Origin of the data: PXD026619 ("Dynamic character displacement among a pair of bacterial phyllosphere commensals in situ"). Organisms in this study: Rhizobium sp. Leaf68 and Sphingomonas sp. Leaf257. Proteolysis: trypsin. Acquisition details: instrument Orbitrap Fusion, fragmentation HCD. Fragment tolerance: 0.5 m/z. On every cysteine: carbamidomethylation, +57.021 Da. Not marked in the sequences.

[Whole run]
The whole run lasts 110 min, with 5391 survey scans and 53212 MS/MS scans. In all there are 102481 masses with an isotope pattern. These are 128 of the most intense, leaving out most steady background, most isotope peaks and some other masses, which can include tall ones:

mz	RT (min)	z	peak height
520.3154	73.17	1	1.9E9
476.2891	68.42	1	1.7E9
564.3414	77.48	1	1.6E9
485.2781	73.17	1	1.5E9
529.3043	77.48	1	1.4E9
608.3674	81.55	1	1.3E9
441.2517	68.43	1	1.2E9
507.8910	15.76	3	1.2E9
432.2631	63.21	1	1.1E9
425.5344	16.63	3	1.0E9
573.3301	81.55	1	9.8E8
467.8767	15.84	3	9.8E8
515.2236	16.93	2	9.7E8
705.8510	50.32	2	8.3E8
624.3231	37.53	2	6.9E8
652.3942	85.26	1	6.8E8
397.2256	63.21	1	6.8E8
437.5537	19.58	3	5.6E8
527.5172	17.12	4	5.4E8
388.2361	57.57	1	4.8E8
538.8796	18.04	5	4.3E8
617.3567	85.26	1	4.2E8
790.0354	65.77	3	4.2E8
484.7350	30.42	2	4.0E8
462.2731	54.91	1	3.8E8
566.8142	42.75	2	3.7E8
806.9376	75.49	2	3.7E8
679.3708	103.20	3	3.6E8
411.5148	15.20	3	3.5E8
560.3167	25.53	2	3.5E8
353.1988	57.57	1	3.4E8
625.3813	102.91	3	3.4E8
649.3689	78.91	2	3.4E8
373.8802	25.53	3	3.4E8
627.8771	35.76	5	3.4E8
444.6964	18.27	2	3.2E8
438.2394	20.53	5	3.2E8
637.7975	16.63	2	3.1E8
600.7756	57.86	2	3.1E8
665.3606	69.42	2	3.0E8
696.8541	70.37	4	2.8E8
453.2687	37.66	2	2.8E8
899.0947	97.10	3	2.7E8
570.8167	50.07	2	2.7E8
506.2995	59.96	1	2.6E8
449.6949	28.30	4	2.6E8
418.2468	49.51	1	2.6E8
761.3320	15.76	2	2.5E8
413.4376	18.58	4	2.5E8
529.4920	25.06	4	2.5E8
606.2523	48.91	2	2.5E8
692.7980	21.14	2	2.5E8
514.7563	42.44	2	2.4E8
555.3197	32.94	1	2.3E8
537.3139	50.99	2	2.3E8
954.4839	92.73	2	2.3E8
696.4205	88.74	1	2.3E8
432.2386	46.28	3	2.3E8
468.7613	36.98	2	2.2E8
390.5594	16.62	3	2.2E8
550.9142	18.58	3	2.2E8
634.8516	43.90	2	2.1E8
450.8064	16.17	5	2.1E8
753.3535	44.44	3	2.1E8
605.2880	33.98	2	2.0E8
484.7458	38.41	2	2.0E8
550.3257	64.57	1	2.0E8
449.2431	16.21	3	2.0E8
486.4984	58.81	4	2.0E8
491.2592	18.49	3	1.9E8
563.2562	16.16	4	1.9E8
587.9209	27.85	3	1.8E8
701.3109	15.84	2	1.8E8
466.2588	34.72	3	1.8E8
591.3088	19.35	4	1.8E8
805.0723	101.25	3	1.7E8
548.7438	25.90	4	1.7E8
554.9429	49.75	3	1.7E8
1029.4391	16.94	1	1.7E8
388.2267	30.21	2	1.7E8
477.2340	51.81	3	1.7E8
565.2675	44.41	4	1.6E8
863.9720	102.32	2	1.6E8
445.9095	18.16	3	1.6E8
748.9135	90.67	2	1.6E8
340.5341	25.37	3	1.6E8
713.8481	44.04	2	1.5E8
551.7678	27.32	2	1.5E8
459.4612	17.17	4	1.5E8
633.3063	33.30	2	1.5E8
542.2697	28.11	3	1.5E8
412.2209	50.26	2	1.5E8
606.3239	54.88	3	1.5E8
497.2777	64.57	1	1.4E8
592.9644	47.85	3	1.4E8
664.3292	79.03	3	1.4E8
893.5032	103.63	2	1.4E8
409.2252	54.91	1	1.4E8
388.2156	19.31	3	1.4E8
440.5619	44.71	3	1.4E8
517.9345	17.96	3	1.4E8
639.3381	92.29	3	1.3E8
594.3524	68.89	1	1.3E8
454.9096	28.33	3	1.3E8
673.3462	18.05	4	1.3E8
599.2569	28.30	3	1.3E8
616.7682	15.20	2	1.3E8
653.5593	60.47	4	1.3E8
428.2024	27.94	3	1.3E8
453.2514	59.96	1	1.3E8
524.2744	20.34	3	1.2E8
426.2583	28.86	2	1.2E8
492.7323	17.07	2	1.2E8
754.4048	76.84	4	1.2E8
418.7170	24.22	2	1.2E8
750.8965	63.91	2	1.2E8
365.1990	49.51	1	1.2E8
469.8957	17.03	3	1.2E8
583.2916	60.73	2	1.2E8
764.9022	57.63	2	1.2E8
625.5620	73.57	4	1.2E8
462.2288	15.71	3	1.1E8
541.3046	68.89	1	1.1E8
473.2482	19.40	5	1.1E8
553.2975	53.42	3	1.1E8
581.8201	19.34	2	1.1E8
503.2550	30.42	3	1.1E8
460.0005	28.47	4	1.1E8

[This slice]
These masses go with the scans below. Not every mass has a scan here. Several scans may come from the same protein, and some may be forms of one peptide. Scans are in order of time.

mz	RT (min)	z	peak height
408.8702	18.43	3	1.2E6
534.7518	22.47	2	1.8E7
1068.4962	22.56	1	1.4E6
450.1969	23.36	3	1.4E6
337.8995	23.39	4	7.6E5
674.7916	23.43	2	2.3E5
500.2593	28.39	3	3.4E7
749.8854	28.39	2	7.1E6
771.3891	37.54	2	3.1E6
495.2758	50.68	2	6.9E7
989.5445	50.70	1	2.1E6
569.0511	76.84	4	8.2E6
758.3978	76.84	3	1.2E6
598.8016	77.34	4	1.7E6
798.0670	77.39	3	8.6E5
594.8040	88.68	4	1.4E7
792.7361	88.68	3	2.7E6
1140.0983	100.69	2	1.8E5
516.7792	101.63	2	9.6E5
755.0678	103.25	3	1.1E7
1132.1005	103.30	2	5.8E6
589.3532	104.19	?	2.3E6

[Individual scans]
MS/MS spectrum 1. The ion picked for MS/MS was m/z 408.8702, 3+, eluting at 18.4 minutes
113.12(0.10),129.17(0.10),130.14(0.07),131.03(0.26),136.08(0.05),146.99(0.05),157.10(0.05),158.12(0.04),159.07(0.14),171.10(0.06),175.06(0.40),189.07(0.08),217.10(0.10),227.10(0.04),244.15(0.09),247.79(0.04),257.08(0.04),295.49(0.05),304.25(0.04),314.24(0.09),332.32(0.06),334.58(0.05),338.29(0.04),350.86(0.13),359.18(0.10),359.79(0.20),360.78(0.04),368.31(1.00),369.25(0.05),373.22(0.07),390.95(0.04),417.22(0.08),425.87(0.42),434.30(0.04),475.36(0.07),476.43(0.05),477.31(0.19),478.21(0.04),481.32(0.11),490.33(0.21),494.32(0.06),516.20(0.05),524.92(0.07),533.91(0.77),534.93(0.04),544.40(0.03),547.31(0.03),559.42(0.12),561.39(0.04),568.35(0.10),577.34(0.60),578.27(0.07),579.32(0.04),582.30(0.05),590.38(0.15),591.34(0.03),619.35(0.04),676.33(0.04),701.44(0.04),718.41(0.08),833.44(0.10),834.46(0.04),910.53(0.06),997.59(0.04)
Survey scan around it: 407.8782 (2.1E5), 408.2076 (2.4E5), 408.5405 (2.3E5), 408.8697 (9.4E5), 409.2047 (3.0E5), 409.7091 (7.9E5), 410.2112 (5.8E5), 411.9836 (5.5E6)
Identified fragments: 175.06: y1+ +R, 494.32: y3+ +YR, 368.31: y5++ +QL, 425.87: y6++ +D, 533.91: y8++ +SE, 577.34: y9++ +S, 159.07: b2+ +AS, 314.24: y2-NH3+, 477.31: y3-NH3+, 590.38: y4-NH3+, 833.44: y6-NH3+, 481.32: y7-H2O++, 568.35: y9-H2O++, 131.03: a2+, 417.22: y6-NH3++ or y6-H2O++, 490.33: y7++ or b5+, 136.08: immonium Y, 478.21: y3-NH3+ M+1, 591.34: y4-NH3+ M+1, 834.46: y6-NH3+ M+1
Proposed sequence: ASSEDQLYRR, 95%
Protein: Pyruvate dehydrogenase E1 component subunit alpha (pdhA, A0A147J320, Sphingomonas sanguinis)

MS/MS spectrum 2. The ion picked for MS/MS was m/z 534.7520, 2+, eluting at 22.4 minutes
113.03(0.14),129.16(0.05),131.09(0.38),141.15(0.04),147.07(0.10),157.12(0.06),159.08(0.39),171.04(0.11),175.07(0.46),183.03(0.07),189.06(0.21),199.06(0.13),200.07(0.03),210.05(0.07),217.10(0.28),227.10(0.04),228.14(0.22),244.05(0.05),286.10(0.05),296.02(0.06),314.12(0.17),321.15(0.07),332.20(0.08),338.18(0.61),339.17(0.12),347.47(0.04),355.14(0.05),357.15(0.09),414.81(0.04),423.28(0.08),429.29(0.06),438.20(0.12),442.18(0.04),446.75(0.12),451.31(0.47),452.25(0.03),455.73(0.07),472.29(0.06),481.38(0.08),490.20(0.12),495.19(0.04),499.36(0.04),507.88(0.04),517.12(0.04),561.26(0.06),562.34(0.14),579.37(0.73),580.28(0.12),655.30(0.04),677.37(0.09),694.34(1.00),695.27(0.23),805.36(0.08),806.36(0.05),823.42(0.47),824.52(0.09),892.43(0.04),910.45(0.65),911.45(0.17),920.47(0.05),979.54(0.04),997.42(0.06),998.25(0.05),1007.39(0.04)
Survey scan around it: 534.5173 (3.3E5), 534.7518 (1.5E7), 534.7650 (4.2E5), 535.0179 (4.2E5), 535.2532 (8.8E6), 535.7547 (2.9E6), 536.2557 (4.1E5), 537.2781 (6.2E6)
Compared with scan 1, this peptide measures about 156.10 Da lighter. Recurring here: scan 1's b2+ and y1+. Moved by the same mass, divided by the ion's charge: scan 1's y3+ to 338.18 (y2+ here), y8++ to 455.73 (y7++ here), y9++ to 499.36 (y8++ here).
Identified fragments: 175.07: y1+ +R, 338.18: y2+ +Y, 451.31: y3+ +L, 579.37: y4+ +Q, 694.34: y5+ +D, 823.42: y6+ +E, 910.45: y7+ +S, 455.73: y7++, 997.42: y8+ +S, 499.36: y8++, 159.08: b2+ +AS, 490.20: b5+ +SED, 157.12: y1-H2O+, 321.15: y2-NH3+, 562.34: y4-NH3+, 677.37: y5-NH3+, 805.36: y6-H2O+, 892.43: y7-H2O+, 446.75: y7-H2O++, 979.54: y8-H2O+, 141.15: b2-H2O+, 228.14: b3-H2O+, 357.15: b4-H2O+, 472.29: b5-H2O+, 131.09: a2+, 452.25: y3+ M+1, 580.28: y4+ M+1, 695.27: y5+ M+1, 824.52: y6+ M+1, 911.45: y7+ M+1
Proposed sequence: ASSEDQLYR, 99%
Protein: Pyruvate dehydrogenase E1 component subunit alpha (pdhA, A0A147J320, Sphingomonas sanguinis)

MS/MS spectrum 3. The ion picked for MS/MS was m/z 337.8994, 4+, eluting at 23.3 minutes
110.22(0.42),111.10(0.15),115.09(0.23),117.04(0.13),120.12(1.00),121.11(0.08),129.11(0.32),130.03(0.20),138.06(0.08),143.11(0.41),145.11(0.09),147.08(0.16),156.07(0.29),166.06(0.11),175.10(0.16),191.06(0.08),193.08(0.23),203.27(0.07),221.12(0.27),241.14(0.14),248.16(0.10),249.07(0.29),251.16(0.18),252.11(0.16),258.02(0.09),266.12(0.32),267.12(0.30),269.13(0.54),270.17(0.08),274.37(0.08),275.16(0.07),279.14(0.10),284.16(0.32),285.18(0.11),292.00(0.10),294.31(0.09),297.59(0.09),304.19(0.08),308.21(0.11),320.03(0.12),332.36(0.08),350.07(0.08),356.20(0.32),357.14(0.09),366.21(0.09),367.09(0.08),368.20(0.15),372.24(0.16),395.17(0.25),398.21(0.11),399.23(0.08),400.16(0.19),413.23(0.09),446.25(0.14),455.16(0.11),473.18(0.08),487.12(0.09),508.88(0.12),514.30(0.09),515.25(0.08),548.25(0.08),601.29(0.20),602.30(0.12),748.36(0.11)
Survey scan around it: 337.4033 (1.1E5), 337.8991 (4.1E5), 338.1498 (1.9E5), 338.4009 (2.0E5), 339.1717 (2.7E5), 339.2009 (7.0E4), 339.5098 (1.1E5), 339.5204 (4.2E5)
Identified fragments: 147.08: y1+ +K, 284.16: y2+ +H, 413.23: y3+ +E, 514.30: y4+ +T, 601.29: y5+ +S, 508.88: y8++ +HMF, 115.09: b2+ +GG, 129.11: y1-H2O+, 266.12: y2-H2O+, 395.17: y3-H2O+, 748.36: y6+ or b7+, 110.22: immonium H, 120.12: immonium F
Proposed sequence: GGSMHMFSTEHK, 99%
Protein: Pyruvate dehydrogenase E1 component subunit alpha (pdhA, A0A147J320, Sphingomonas sanguinis)

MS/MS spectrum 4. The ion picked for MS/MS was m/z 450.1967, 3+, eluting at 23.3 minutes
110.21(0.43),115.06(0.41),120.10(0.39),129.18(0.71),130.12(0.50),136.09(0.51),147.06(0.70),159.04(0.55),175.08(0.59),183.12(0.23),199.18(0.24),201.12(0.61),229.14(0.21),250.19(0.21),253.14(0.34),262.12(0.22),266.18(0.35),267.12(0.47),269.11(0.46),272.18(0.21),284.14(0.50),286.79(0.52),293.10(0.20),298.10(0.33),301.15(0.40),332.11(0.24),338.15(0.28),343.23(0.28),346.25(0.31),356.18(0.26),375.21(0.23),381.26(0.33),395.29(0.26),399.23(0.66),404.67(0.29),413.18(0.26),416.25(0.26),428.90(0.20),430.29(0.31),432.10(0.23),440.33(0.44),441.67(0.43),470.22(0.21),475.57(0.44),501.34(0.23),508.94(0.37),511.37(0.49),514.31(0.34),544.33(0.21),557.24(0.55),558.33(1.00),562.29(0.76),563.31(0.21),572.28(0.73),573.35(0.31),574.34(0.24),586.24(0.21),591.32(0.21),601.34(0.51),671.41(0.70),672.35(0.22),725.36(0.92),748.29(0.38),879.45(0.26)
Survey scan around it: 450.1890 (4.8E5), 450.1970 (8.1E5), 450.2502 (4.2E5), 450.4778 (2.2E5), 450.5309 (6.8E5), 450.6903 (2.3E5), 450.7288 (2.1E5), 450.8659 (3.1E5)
The same neutral mass as scan 3, at another charge and at about the same time. Shared peaks include scan 3's b2+, y1+, y2+, y3+, y4+, y5+ and y8++.
Identified fragments: 147.06: y1+ +K, 284.14: y2+ +H, 413.18: y3+ +E, 514.31: y4+ +T, 601.34: y5+ +S, 250.19: y6+++ +F, 879.45: y7+ +M, 440.33: y7++, 508.94: y8++ +H, 115.06: b2+ +GG, 470.22: b5+ +SMH, 301.15: b6++ +M, 266.18: y2-H2O+, 395.29: y3-H2O+, 748.29: b7+ or y6+, 110.21: immonium H, 120.10: immonium F
Proposed sequence: GGSMHMFSTEHK, 99%
Protein: Pyruvate dehydrogenase E1 component subunit alpha (pdhA, A0A147J320, Sphingomonas sanguinis)

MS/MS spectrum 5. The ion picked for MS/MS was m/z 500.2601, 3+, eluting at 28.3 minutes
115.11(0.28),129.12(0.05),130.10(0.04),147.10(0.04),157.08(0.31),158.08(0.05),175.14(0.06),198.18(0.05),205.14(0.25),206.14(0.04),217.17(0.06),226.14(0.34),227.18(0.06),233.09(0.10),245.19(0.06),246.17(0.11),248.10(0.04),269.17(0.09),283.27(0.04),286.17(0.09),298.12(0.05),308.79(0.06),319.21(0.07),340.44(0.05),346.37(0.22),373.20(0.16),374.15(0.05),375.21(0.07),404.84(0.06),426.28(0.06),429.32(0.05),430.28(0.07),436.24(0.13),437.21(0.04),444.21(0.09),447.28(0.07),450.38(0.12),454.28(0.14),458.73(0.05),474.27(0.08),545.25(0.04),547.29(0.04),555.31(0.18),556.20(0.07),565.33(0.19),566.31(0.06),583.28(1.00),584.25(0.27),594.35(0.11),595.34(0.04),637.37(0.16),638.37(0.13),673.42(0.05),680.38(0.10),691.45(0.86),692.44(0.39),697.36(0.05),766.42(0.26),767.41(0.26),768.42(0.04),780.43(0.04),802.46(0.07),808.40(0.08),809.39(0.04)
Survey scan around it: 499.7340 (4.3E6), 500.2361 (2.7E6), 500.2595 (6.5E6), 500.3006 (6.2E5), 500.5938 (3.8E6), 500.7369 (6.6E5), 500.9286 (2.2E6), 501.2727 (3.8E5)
Identified fragments: 147.10: y1+ +K, 248.10: y2+ +T, 319.21: y3+ +A, 447.28: y4+ +Q, 594.35: y5+ +F, 691.45: y6+ +P, 346.37: y6++, 458.73: y8++ +PQ, 286.17: b2+ +ER, 454.28: b4+ +PA, 583.28: b5+ +E, 680.38: b6+ +P, 808.40: b7+ +Q, 404.84: b7++, 129.12: y1-H2O+, 429.32: y4-H2O+, 430.28: y4-NH3+, 673.42: y6-H2O+, 802.46: y7-NH3+, 269.17: b2-NH3+, 436.24: b4-H2O+, 565.33: b5-H2O+, 444.21: b8-H2O++, 426.28: a4+, 555.31: a5+, 584.25: b5+ M+1, 595.34: y5+ M+1, 692.44: y6+ M+1, 809.39: b7+ M+1
Proposed sequence: ERPAEPQPFQATK, 99%
Protein: Pyruvate dehydrogenase E1 component subunit alpha (pdhA, A0A147J320, Sphingomonas sanguinis)

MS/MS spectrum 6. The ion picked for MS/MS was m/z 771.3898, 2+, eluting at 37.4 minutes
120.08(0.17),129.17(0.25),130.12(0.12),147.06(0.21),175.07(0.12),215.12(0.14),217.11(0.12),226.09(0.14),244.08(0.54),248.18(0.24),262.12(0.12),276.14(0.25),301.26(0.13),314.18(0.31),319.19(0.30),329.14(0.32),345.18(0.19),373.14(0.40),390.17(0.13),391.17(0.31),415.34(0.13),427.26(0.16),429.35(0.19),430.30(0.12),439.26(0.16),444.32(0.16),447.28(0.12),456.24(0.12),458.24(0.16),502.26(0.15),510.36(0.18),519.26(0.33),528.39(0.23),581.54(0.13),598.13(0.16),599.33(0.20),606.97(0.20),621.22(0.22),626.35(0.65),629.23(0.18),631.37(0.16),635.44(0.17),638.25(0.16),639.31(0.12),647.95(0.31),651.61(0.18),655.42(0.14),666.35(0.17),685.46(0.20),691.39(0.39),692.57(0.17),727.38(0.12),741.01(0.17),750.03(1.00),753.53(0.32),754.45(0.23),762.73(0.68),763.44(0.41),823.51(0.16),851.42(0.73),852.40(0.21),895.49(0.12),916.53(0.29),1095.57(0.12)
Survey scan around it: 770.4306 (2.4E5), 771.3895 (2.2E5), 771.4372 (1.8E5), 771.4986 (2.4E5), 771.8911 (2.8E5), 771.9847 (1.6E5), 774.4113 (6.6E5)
Compared with scan 5, the neutral mass is about 43.01 Da heavier. The peaks in common include scan 5's y1+, y2+, y3+, y4+ and y6+. Shifted by that mass: scan 5's b2+ to 329.14, b5+ to 626.35, b7+ to 851.42.
Identified fragments: 147.06: y1+ +K, 248.18: y2+ +T, 319.19: y3+ +A, 447.28: y4+ +Q, 691.39: y6+ +PF, 916.53: y8+ +PQ, 685.46: y12++, 329.14: b2+ +(carb)-ER, 626.35: b5+ +PAE, 851.42: b7+ +PQ, 1095.57: b9+ +PF, 647.95: b11++ +QA, 129.17: y1-H2O+, 301.26: a2+ or y3-H2O+, 762.73: parent-H2O++, 120.08: immonium F, 692.57: y6+ M+1, 852.40: b7+ M+1
Proposed sequence: (carb)-ERPAEPQPFQATK, 65%
Protein: Pyruvate dehydrogenase E1 component subunit alpha (pdhA, A0A147J320, Sphingomonas sanguinis), if the peptide is right

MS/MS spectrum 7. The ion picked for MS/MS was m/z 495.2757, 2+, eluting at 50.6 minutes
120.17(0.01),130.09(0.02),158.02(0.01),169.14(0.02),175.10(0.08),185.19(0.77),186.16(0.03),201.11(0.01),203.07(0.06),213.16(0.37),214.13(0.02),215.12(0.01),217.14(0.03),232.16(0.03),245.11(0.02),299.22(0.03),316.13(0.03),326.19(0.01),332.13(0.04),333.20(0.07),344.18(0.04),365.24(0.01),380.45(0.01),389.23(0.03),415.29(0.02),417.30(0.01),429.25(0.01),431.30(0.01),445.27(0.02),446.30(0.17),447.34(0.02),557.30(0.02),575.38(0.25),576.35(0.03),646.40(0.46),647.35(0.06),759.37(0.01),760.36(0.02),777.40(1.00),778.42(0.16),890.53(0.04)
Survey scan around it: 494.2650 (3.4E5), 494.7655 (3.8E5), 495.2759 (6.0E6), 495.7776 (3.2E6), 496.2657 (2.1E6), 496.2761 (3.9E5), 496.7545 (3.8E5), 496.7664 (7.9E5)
Identified fragments: 175.10: y1+ +R, 232.16: y2+ +G, 333.20: y3+ +T, 446.30: y4+ +L, 575.38: y5+ +E, 646.40: y6+ +A, 777.40: y7+ +M, 389.23: y7++, 890.53: y8+ +I, 213.16: b2+ +VI, 344.18: b3+ +M, 415.29: b4+ +A, 557.30: y5-H2O+, 185.19: a2+, 447.34: y4+ M+1, 576.35: y5+ M+1, 647.35: y6+ M+1, 778.42: y7+ M+1
Proposed sequence: VIMAELTGR, 99%
Protein: Pyruvate dehydrogenase E1 component subunit alpha (pdhA, A0A147J320, Sphingomonas sanguinis)

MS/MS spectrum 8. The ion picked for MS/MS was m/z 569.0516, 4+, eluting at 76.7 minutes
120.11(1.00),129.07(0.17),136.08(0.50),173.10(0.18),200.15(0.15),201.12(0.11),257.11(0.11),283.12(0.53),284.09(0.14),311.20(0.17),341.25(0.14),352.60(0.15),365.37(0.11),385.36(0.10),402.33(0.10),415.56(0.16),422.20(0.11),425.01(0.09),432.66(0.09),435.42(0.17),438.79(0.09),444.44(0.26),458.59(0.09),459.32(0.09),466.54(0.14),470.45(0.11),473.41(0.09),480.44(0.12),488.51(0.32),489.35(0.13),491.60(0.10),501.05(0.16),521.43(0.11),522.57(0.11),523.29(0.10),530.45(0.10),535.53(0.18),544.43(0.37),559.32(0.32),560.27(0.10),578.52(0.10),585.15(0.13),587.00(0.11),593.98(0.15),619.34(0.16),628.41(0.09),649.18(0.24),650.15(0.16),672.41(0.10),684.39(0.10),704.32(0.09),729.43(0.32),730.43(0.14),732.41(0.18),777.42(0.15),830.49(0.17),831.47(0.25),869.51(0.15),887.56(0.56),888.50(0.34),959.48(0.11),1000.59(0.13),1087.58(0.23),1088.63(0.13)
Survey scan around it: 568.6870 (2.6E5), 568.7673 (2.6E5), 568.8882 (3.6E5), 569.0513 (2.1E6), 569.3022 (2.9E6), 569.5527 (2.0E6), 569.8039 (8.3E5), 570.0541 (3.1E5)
Identified fragments: 341.25: y3+ +GHK, 488.51: y4+ +F, 559.32: y5+ +A, 672.41: y6+ +L, 729.43: y7+ +G, 365.37: y7++, 830.49: y8+ +T, 887.56: y9+ +G, 444.44: y9++, 1000.59: y10+ +L, 501.05: y10++, 311.20: b2+ +FY, 619.34: b6+, 732.41: b7+ +I, 831.47: b8+ +V, 959.48: b10+ +GA, 480.44: b10++, 869.51: y9-H2O+, 628.41: b13-H2O++, 283.12: a2+, 535.53: b11-H2O++ or y11-H2O++, 544.43: b11++ or y11++, 593.98: b12++ or y12++, 1087.58: b11+ or y11+, 120.11: immonium F, 136.08: immonium Y, 489.35: y4+ M+1, 560.27: y5+ M+1, 730.43: y7+ M+1
Proposed sequence: FYGGHGIVGAQVSLGTGLAFGHK, 99%
Protein: Pyruvate dehydrogenase E1 component subunit alpha (pdhA, A0A147J320, Sphingomonas sanguinis)

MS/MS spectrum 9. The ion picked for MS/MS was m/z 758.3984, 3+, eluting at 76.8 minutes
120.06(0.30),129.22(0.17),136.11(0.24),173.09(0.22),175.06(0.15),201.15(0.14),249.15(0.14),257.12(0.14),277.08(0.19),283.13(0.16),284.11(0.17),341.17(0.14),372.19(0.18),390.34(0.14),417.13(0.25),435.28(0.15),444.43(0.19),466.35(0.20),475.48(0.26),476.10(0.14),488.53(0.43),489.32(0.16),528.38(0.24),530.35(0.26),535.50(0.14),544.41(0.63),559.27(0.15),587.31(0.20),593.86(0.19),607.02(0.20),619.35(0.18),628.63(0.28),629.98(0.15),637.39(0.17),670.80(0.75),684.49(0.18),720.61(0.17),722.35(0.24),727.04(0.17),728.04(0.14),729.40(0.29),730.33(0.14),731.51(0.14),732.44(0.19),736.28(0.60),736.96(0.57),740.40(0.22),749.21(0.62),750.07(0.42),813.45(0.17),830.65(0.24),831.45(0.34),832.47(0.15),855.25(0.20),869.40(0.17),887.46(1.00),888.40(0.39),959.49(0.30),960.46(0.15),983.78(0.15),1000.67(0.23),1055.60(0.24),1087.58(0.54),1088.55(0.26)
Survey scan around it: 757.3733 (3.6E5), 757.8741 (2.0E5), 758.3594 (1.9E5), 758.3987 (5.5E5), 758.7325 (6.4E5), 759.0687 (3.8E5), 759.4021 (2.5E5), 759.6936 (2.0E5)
The same neutral mass as scan 8, at another charge and at about the same time. Shared peaks include scan 8's b8+, b10+, y3+, y5+, y7+, y9+, y9++ and y10+.
Identified fragments: 284.11: y2+ +HK, 341.17: y3+ +G, 559.27: y5+ +AF, 729.40: y7+ +GL, 887.46: y9+ +GT, 444.43: y9++, 1000.67: y10+ +L, 619.35: b6+, 732.44: b7+ +I, 831.45: b8+ +V, 959.49: b10+ +GA, 637.39: b13++ +QVS, 283.13: a2+, 535.50: b11-H2O++ or y11-H2O++, 544.41: b11++ or y11++, 593.86: y12++ or b12++, 722.35: b15++ or y15++, 813.45: b8-H2O+ or y8-NH3+, 1087.58: y11+ or b11+, 120.06: immonium F, 136.11: immonium Y, 730.33: y7+ M+1, 832.47: b8+ M+1, 960.46: b10+ M+1
Proposed sequence: FYGGHGIVGAQVSLGTGLAFGHK, 99%
Protein: Pyruvate dehydrogenase E1 component subunit alpha (pdhA, A0A147J320, Sphingomonas sanguinis)

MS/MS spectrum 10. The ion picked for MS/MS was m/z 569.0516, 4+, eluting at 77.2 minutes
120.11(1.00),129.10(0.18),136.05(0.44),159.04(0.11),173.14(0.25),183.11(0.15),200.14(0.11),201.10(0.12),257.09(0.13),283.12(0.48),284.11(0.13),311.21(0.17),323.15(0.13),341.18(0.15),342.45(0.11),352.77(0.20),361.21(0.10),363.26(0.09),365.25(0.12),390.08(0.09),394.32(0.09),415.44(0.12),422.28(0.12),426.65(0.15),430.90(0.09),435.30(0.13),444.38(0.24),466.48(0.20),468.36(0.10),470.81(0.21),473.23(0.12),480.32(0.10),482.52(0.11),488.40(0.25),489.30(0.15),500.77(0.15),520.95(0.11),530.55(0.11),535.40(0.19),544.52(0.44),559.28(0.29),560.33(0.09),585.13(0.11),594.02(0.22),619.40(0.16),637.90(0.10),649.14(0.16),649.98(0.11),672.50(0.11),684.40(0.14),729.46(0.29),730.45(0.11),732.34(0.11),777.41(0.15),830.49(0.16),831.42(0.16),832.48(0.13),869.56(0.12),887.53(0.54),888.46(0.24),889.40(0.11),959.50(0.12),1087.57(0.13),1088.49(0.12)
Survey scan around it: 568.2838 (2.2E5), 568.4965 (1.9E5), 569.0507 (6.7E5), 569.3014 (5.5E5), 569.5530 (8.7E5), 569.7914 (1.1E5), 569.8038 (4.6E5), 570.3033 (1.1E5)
Same precursor as scan 8 and at about the same time. Recurring here: that scan's y3+, y4+, y5+, y6+, y7+, y7++, y8+ and y9+.
Identified fragments: 341.18: y3+ +GHK, 488.40: y4+ +F, 559.28: y5+ +A, 672.50: y6+ +L, 729.46: y7+ +G, 365.25: y7++, 830.49: y8+ +T, 887.53: y9+ +G, 311.21: b2+ +FY, 619.40: b6+, 732.34: b7+ +I, 959.50: b10+ +VGA, 480.32: b10++, 129.10: y1-H2O+, 283.12: a2+, 535.40: b11-H2O++ or y11-H2O++, 544.52: y11++ or b11++, 594.02: y12++ or b12++, 1087.57: b11+ or y11+, 120.11: immonium F, 136.05: immonium Y, 560.33: y5+ M+1, 730.45: y7+ M+1
Proposed sequence: FYGGHGIVGAQVSLGTGLAFGHK, 99%
Protein: Pyruvate dehydrogenase E1 component subunit alpha (pdhA, A0A147J320, Sphingomonas sanguinis)

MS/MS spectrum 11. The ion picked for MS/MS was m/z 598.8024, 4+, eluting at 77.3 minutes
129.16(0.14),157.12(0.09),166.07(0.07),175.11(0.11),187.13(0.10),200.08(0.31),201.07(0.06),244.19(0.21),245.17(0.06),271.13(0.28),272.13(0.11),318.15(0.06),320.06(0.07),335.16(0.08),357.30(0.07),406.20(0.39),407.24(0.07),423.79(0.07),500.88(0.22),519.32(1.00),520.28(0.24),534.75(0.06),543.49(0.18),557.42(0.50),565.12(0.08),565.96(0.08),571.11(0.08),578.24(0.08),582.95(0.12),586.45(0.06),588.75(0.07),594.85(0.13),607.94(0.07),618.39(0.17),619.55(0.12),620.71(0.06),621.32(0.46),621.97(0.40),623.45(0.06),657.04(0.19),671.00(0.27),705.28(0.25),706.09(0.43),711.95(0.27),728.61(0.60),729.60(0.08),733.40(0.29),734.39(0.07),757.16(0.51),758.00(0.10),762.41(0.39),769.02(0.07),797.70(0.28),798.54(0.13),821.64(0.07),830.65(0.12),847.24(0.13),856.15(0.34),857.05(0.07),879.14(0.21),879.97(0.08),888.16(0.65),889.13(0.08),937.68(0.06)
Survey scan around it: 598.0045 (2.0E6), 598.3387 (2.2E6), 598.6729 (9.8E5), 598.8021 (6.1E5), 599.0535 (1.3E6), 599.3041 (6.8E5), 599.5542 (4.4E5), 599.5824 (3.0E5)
Identified fragments: 175.11: y1+ +R, 335.16: y2+ +C, 406.20: y3+ +A, 519.32: y4+ +L, 618.39: y5+ +V, 423.79: b7++, 500.88: b9++ +PG, 557.42: b10++ +I, 621.32: b11++ +Q, 671.00: b12++ +V, 728.61: b13++ +D, 757.16: b14++ +G, 888.16: b16++ +M(ox)D, 937.68: b17++ +V, 157.12: y1-H2O+, 318.15: y2-NH3+, 879.14: b16-H2O++, 129.16: a1+, 733.40: y6+ or b6+, 830.65: y15++ or b15++, 407.24: y3+ M+1, 520.28: y4+ M+1
Proposed sequence: RGESFRIPGIQVDGM(ox)DVLACR, 99%
Protein: Pyruvate dehydrogenase E1 component subunit alpha (pdhA, A0A147J320, Sphingomonas sanguinis)

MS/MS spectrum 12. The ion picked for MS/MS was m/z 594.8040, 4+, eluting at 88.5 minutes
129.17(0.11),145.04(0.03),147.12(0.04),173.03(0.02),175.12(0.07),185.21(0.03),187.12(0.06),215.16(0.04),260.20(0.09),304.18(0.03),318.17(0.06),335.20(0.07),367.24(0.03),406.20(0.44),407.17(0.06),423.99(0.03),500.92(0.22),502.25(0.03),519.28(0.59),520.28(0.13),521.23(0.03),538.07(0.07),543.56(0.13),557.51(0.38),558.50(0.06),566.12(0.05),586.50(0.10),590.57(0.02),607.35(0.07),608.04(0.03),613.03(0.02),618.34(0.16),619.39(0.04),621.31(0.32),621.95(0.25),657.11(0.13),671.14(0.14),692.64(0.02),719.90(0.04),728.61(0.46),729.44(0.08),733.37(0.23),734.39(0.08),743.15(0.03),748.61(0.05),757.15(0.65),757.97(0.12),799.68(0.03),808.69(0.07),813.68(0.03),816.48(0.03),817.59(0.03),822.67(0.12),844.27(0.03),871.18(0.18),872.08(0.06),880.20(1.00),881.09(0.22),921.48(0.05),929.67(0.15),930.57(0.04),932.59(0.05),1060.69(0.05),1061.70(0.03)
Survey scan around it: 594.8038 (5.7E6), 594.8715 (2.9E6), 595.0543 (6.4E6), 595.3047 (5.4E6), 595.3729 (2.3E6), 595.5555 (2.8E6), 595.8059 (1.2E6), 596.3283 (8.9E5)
Compared with scan 11, the neutral mass is about 15.99 Da lighter. Recurring here: scan 11's b12++, b13++, b14++, y1+, y2+, y3+, y4+ and y5+. Shifted by that mass, divided by the ion's charge: scan 11's b16++ to 880.20, b17++ to 929.67.
Identified fragments: 175.12: y1+ +R, 335.20: y2+ +C, 406.20: y3+ +A, 519.28: y4+ +L, 260.20: y4++, 618.34: y5+ +V, 921.48: y8+ +GMD, 500.92: b9++, 557.51: b10++ +I, 621.31: b11++ +Q, 671.14: b12++ +V, 728.61: b13++ +D, 757.15: b14++ +G, 880.20: b16++ +MD, 929.67: b17++ +V, 318.17: y2-NH3+, 502.25: y4-NH3+, 871.18: b16-H2O++, 129.17: a1+, 733.37: y6+ or b6+, 822.67: b15++ or y15++, 407.17: y3+ M+1, 520.28: y4+ M+1, 619.39: y5+ M+1
Proposed sequence: RGESFRIPGIQVDGMDVLACR, 99%
Protein: Pyruvate dehydrogenase E1 component subunit alpha (pdhA, A0A147J320, Sphingomonas sanguinis)

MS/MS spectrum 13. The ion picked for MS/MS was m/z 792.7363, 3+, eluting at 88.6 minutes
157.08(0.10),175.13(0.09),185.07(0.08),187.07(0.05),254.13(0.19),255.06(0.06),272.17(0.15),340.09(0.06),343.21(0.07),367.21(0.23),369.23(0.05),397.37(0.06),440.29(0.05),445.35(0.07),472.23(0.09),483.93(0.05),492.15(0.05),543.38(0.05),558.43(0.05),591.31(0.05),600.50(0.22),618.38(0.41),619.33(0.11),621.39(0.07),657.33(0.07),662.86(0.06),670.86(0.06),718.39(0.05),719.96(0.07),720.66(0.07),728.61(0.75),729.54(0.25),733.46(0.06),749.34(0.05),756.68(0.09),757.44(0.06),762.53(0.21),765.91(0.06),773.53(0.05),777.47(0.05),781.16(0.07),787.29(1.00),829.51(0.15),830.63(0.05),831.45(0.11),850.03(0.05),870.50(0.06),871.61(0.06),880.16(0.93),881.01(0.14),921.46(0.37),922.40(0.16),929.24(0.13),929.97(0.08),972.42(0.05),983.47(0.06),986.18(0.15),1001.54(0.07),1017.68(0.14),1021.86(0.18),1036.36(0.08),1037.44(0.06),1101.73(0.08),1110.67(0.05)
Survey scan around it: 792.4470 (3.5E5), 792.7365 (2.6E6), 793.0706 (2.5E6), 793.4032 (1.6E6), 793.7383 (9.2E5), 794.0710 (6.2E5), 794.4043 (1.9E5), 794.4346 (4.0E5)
The same neutral mass as scan 12, at another charge and at about the same time. Shared peaks include scan 12's b11++, b12++, b13++, b16++, b17++, y1+, y5+ and y8+.
Identified fragments: 175.13: y1+ +R, 618.38: y5+, 921.46: y8+ +GMD, 1036.36: y9+ +D, 765.91: y14++, 1017.68: y18++, 1110.67: y20++ +GE, 343.21: b3+ +RGE, 472.23: b8++, 621.39: b11++ +GIQ, 670.86: b12++ +V, 728.61: b13++ +D, 880.16: b16++ +GMD, 929.24: b17++ +V, 986.18: b18++ +L, 1021.86: b19++ +A, 157.08: y1-H2O+, 829.51: b7-NH3+, 983.47: b9-NH3+, 367.21: b6++ or y6++, 619.33: y5+ M+1, 830.63: b7-NH3+ M+1, 922.40: y8+ M+1, 1037.44: y9+ M+1
Proposed sequence: RGESFRIPGIQVDGMDVLACR, 99%
Protein: Pyruvate dehydrogenase E1 component subunit alpha (pdhA, A0A147J320, Sphingomonas sanguinis)

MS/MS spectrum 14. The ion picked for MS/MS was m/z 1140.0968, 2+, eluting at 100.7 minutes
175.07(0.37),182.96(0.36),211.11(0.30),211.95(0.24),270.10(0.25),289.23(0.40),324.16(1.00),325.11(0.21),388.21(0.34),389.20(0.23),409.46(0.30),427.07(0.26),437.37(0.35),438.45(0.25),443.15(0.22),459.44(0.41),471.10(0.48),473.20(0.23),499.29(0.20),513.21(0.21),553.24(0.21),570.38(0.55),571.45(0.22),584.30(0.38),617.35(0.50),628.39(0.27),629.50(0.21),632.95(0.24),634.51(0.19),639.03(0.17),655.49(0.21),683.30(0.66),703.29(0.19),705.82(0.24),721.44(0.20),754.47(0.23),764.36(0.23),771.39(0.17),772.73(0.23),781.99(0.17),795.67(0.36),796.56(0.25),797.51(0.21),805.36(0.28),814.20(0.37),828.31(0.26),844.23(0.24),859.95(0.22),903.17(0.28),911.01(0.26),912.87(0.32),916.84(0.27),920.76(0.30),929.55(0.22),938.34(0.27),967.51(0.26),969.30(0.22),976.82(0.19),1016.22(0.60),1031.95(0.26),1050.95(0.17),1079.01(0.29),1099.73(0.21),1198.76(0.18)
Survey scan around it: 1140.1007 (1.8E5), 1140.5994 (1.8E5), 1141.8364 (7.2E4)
Identified fragments: 175.07: y1+ +R, 289.23: y2+ +N, 388.21: y3+ +V, 459.44: y4+ +A, 617.35: y6+ +GT, 764.36: y7+ +M(ox), 211.11: b2+ +LP, 324.16: b3+ +I, 437.37: b4+ +I, 584.30: b5+ +F, 683.30: b6+ +V, 655.49: a6+
Proposed sequence: LPIIFVIENNQYAM(ox)GTAVNR, 99%
Protein: Pyruvate dehydrogenase E1 component subunit alpha (pdhA, A0A147J320, Sphingomonas sanguinis)

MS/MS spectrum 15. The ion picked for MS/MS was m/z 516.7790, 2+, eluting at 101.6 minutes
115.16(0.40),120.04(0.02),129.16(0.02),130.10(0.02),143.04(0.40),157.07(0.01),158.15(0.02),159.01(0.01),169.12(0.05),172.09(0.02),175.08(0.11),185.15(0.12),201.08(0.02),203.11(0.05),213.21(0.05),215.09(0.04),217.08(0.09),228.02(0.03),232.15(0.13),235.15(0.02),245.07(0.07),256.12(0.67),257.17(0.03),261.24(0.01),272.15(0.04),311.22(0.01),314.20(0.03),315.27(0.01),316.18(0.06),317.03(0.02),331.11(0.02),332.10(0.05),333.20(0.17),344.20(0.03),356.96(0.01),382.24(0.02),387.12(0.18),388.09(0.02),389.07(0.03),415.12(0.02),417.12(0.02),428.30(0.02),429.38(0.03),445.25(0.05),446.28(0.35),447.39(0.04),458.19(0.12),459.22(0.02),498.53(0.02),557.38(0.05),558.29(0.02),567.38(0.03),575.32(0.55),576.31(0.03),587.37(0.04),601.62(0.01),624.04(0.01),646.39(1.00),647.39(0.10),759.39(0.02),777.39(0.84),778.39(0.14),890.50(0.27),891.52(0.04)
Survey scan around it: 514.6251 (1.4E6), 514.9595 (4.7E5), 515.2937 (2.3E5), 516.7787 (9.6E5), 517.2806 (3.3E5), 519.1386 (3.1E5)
Compared with scan 7, the neutral mass is about 43.01 Da heavier. Shared peaks include that scan's y1+, y2+, y3+, y4+, y5+, y6+, y7+ and y8+. Shifted by that mass: that scan's b2+ to 256.12, b3+ to 387.12, b4+ to 458.19.
Identified fragments: 175.08: y1+ +R, 232.15: y2+ +G, 333.20: y3+ +T, 446.28: y4+ +L, 575.32: y5+ +E, 646.39: y6+ +A, 777.39: y7+ +M, 890.50: y8+ +I, 143.04: b1+ +(carb)-V, 256.12: b2+ +I, 387.12: b3+ +M, 458.19: b4+ +A, 587.37: b5+ +E, 158.15: y1-NH3+, 215.09: y2-NH3+, 316.18: y3-NH3+, 557.38: y5-H2O+, 115.16: a1+, 388.09: b3+ M+1, 447.39: y4+ M+1, 459.22: b4+ M+1, 576.31: y5+ M+1, 647.39: y6+ M+1, 778.39: y7+ M+1, 891.52: y8+ M+1
Proposed sequence: (carb)-VIMAELTGR, 90%
Protein: Pyruvate dehydrogenase E1 component subunit alpha (pdhA, A0A147J320, Sphingomonas sanguinis)

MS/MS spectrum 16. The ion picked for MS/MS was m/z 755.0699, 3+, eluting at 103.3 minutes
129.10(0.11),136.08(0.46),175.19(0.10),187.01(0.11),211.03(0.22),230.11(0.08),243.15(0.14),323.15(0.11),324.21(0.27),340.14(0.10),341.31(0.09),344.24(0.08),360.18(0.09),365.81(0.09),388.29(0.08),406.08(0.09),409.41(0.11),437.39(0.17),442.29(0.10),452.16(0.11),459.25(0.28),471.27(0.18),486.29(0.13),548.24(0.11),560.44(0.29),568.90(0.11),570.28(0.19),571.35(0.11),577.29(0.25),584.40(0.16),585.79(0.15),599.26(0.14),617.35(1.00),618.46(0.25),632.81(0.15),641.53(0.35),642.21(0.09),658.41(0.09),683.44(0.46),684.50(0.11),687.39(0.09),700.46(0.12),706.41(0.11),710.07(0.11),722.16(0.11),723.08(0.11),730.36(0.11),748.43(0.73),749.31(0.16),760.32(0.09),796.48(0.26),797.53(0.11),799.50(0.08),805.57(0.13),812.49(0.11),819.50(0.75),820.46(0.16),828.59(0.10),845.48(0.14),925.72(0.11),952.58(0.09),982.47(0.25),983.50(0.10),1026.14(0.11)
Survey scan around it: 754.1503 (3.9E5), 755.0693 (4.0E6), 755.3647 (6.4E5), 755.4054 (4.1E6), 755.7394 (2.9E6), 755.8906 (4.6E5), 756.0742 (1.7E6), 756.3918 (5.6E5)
Compared with scan 14, the neutral mass is about 15.99 Da lighter. Recurring here: scan 14's b3+, b4+, b5+, b6+, y1+, y3+, y4+ and y6+. Moved by the same mass: that scan's y7+ to 748.43.
Identified fragments: 175.19: y1+ +R, 388.29: y3+ +VN, 459.25: y4+ +A, 230.11: y4++, 560.44: y5+ +T, 617.35: y6+ +G, 748.43: y7+ +M, 819.50: y8+ +A, 982.47: y9+ +Y, 324.21: b3+ +LPI, 437.39: b4+ +I, 584.40: b5+ +F, 683.44: b6+ +V, 796.48: b7+ +I, 925.72: b8+ +E, 577.29: b10++ +NN, 641.53: b11++ +Q, 442.29: y4-NH3+, 730.36: y7-H2O+, 136.08: immonium Y, 618.46: y6+ M+1, 684.50: b6+ M+1, 749.31: y7+ M+1, 797.53: b7+ M+1, 820.46: y8+ M+1, 983.50: y9+ M+1
Proposed sequence: LPIIFVIENNQYAMGTAVNR, 99%
Protein: Pyruvate dehydrogenase E1 component subunit alpha (pdhA, A0A147J320, Sphingomonas sanguinis)

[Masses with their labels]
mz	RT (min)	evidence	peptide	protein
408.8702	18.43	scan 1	ASSEDQLYRR	pdhA
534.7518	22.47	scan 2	ASSEDQLYR	pdhA
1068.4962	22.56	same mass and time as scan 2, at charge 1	ASSEDQLYR	pdhA
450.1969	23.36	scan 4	GGSMHMFSTEHK	pdhA
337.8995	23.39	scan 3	GGSMHMFSTEHK	pdhA
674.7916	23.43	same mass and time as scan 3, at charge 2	GGSMHMFSTEHK	pdhA
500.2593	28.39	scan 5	ERPAEPQPFQATK	pdhA
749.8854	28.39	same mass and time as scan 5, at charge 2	ERPAEPQPFQATK	pdhA
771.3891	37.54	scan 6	(carb)-ERPAEPQPFQATK (uncertain)	pdhA, if the peptide is right
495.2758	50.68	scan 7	VIMAELTGR	pdhA
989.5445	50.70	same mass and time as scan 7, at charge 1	VIMAELTGR	pdhA
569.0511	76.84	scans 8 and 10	FYGGHGIVGAQVSLGTGLAFGHK	pdhA
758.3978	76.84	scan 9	FYGGHGIVGAQVSLGTGLAFGHK	pdhA
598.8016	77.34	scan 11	RGESFRIPGIQVDGM(ox)DVLACR	pdhA
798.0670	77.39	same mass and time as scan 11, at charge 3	RGESFRIPGIQVDGM(ox)DVLACR	pdhA
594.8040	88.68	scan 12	RGESFRIPGIQVDGMDVLACR	pdhA
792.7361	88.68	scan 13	RGESFRIPGIQVDGMDVLACR	pdhA
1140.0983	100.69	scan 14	LPIIFVIENNQYAM(ox)GTAVNR	pdhA
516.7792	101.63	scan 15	(carb)-VIMAELTGR	pdhA
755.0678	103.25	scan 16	LPIIFVIENNQYAMGTAVNR	pdhA
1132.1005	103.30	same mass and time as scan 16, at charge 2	LPIIFVIENNQYAMGTAVNR	pdhA
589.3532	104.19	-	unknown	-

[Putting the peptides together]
- Scans 1, 2, 3, 4, 5, 7, 8, 9, 10, 11, 12, 13, 14, 15 and 16: 8 peptides of Pyruvate dehydrogenase E1 component subunit alpha (pdhA, A0A147J320, Sphingomonas sanguinis). These scans cover residues 17-29, 105-113, 122-156 and 190-239 of its 347 residues. Scan 6 may belong here too.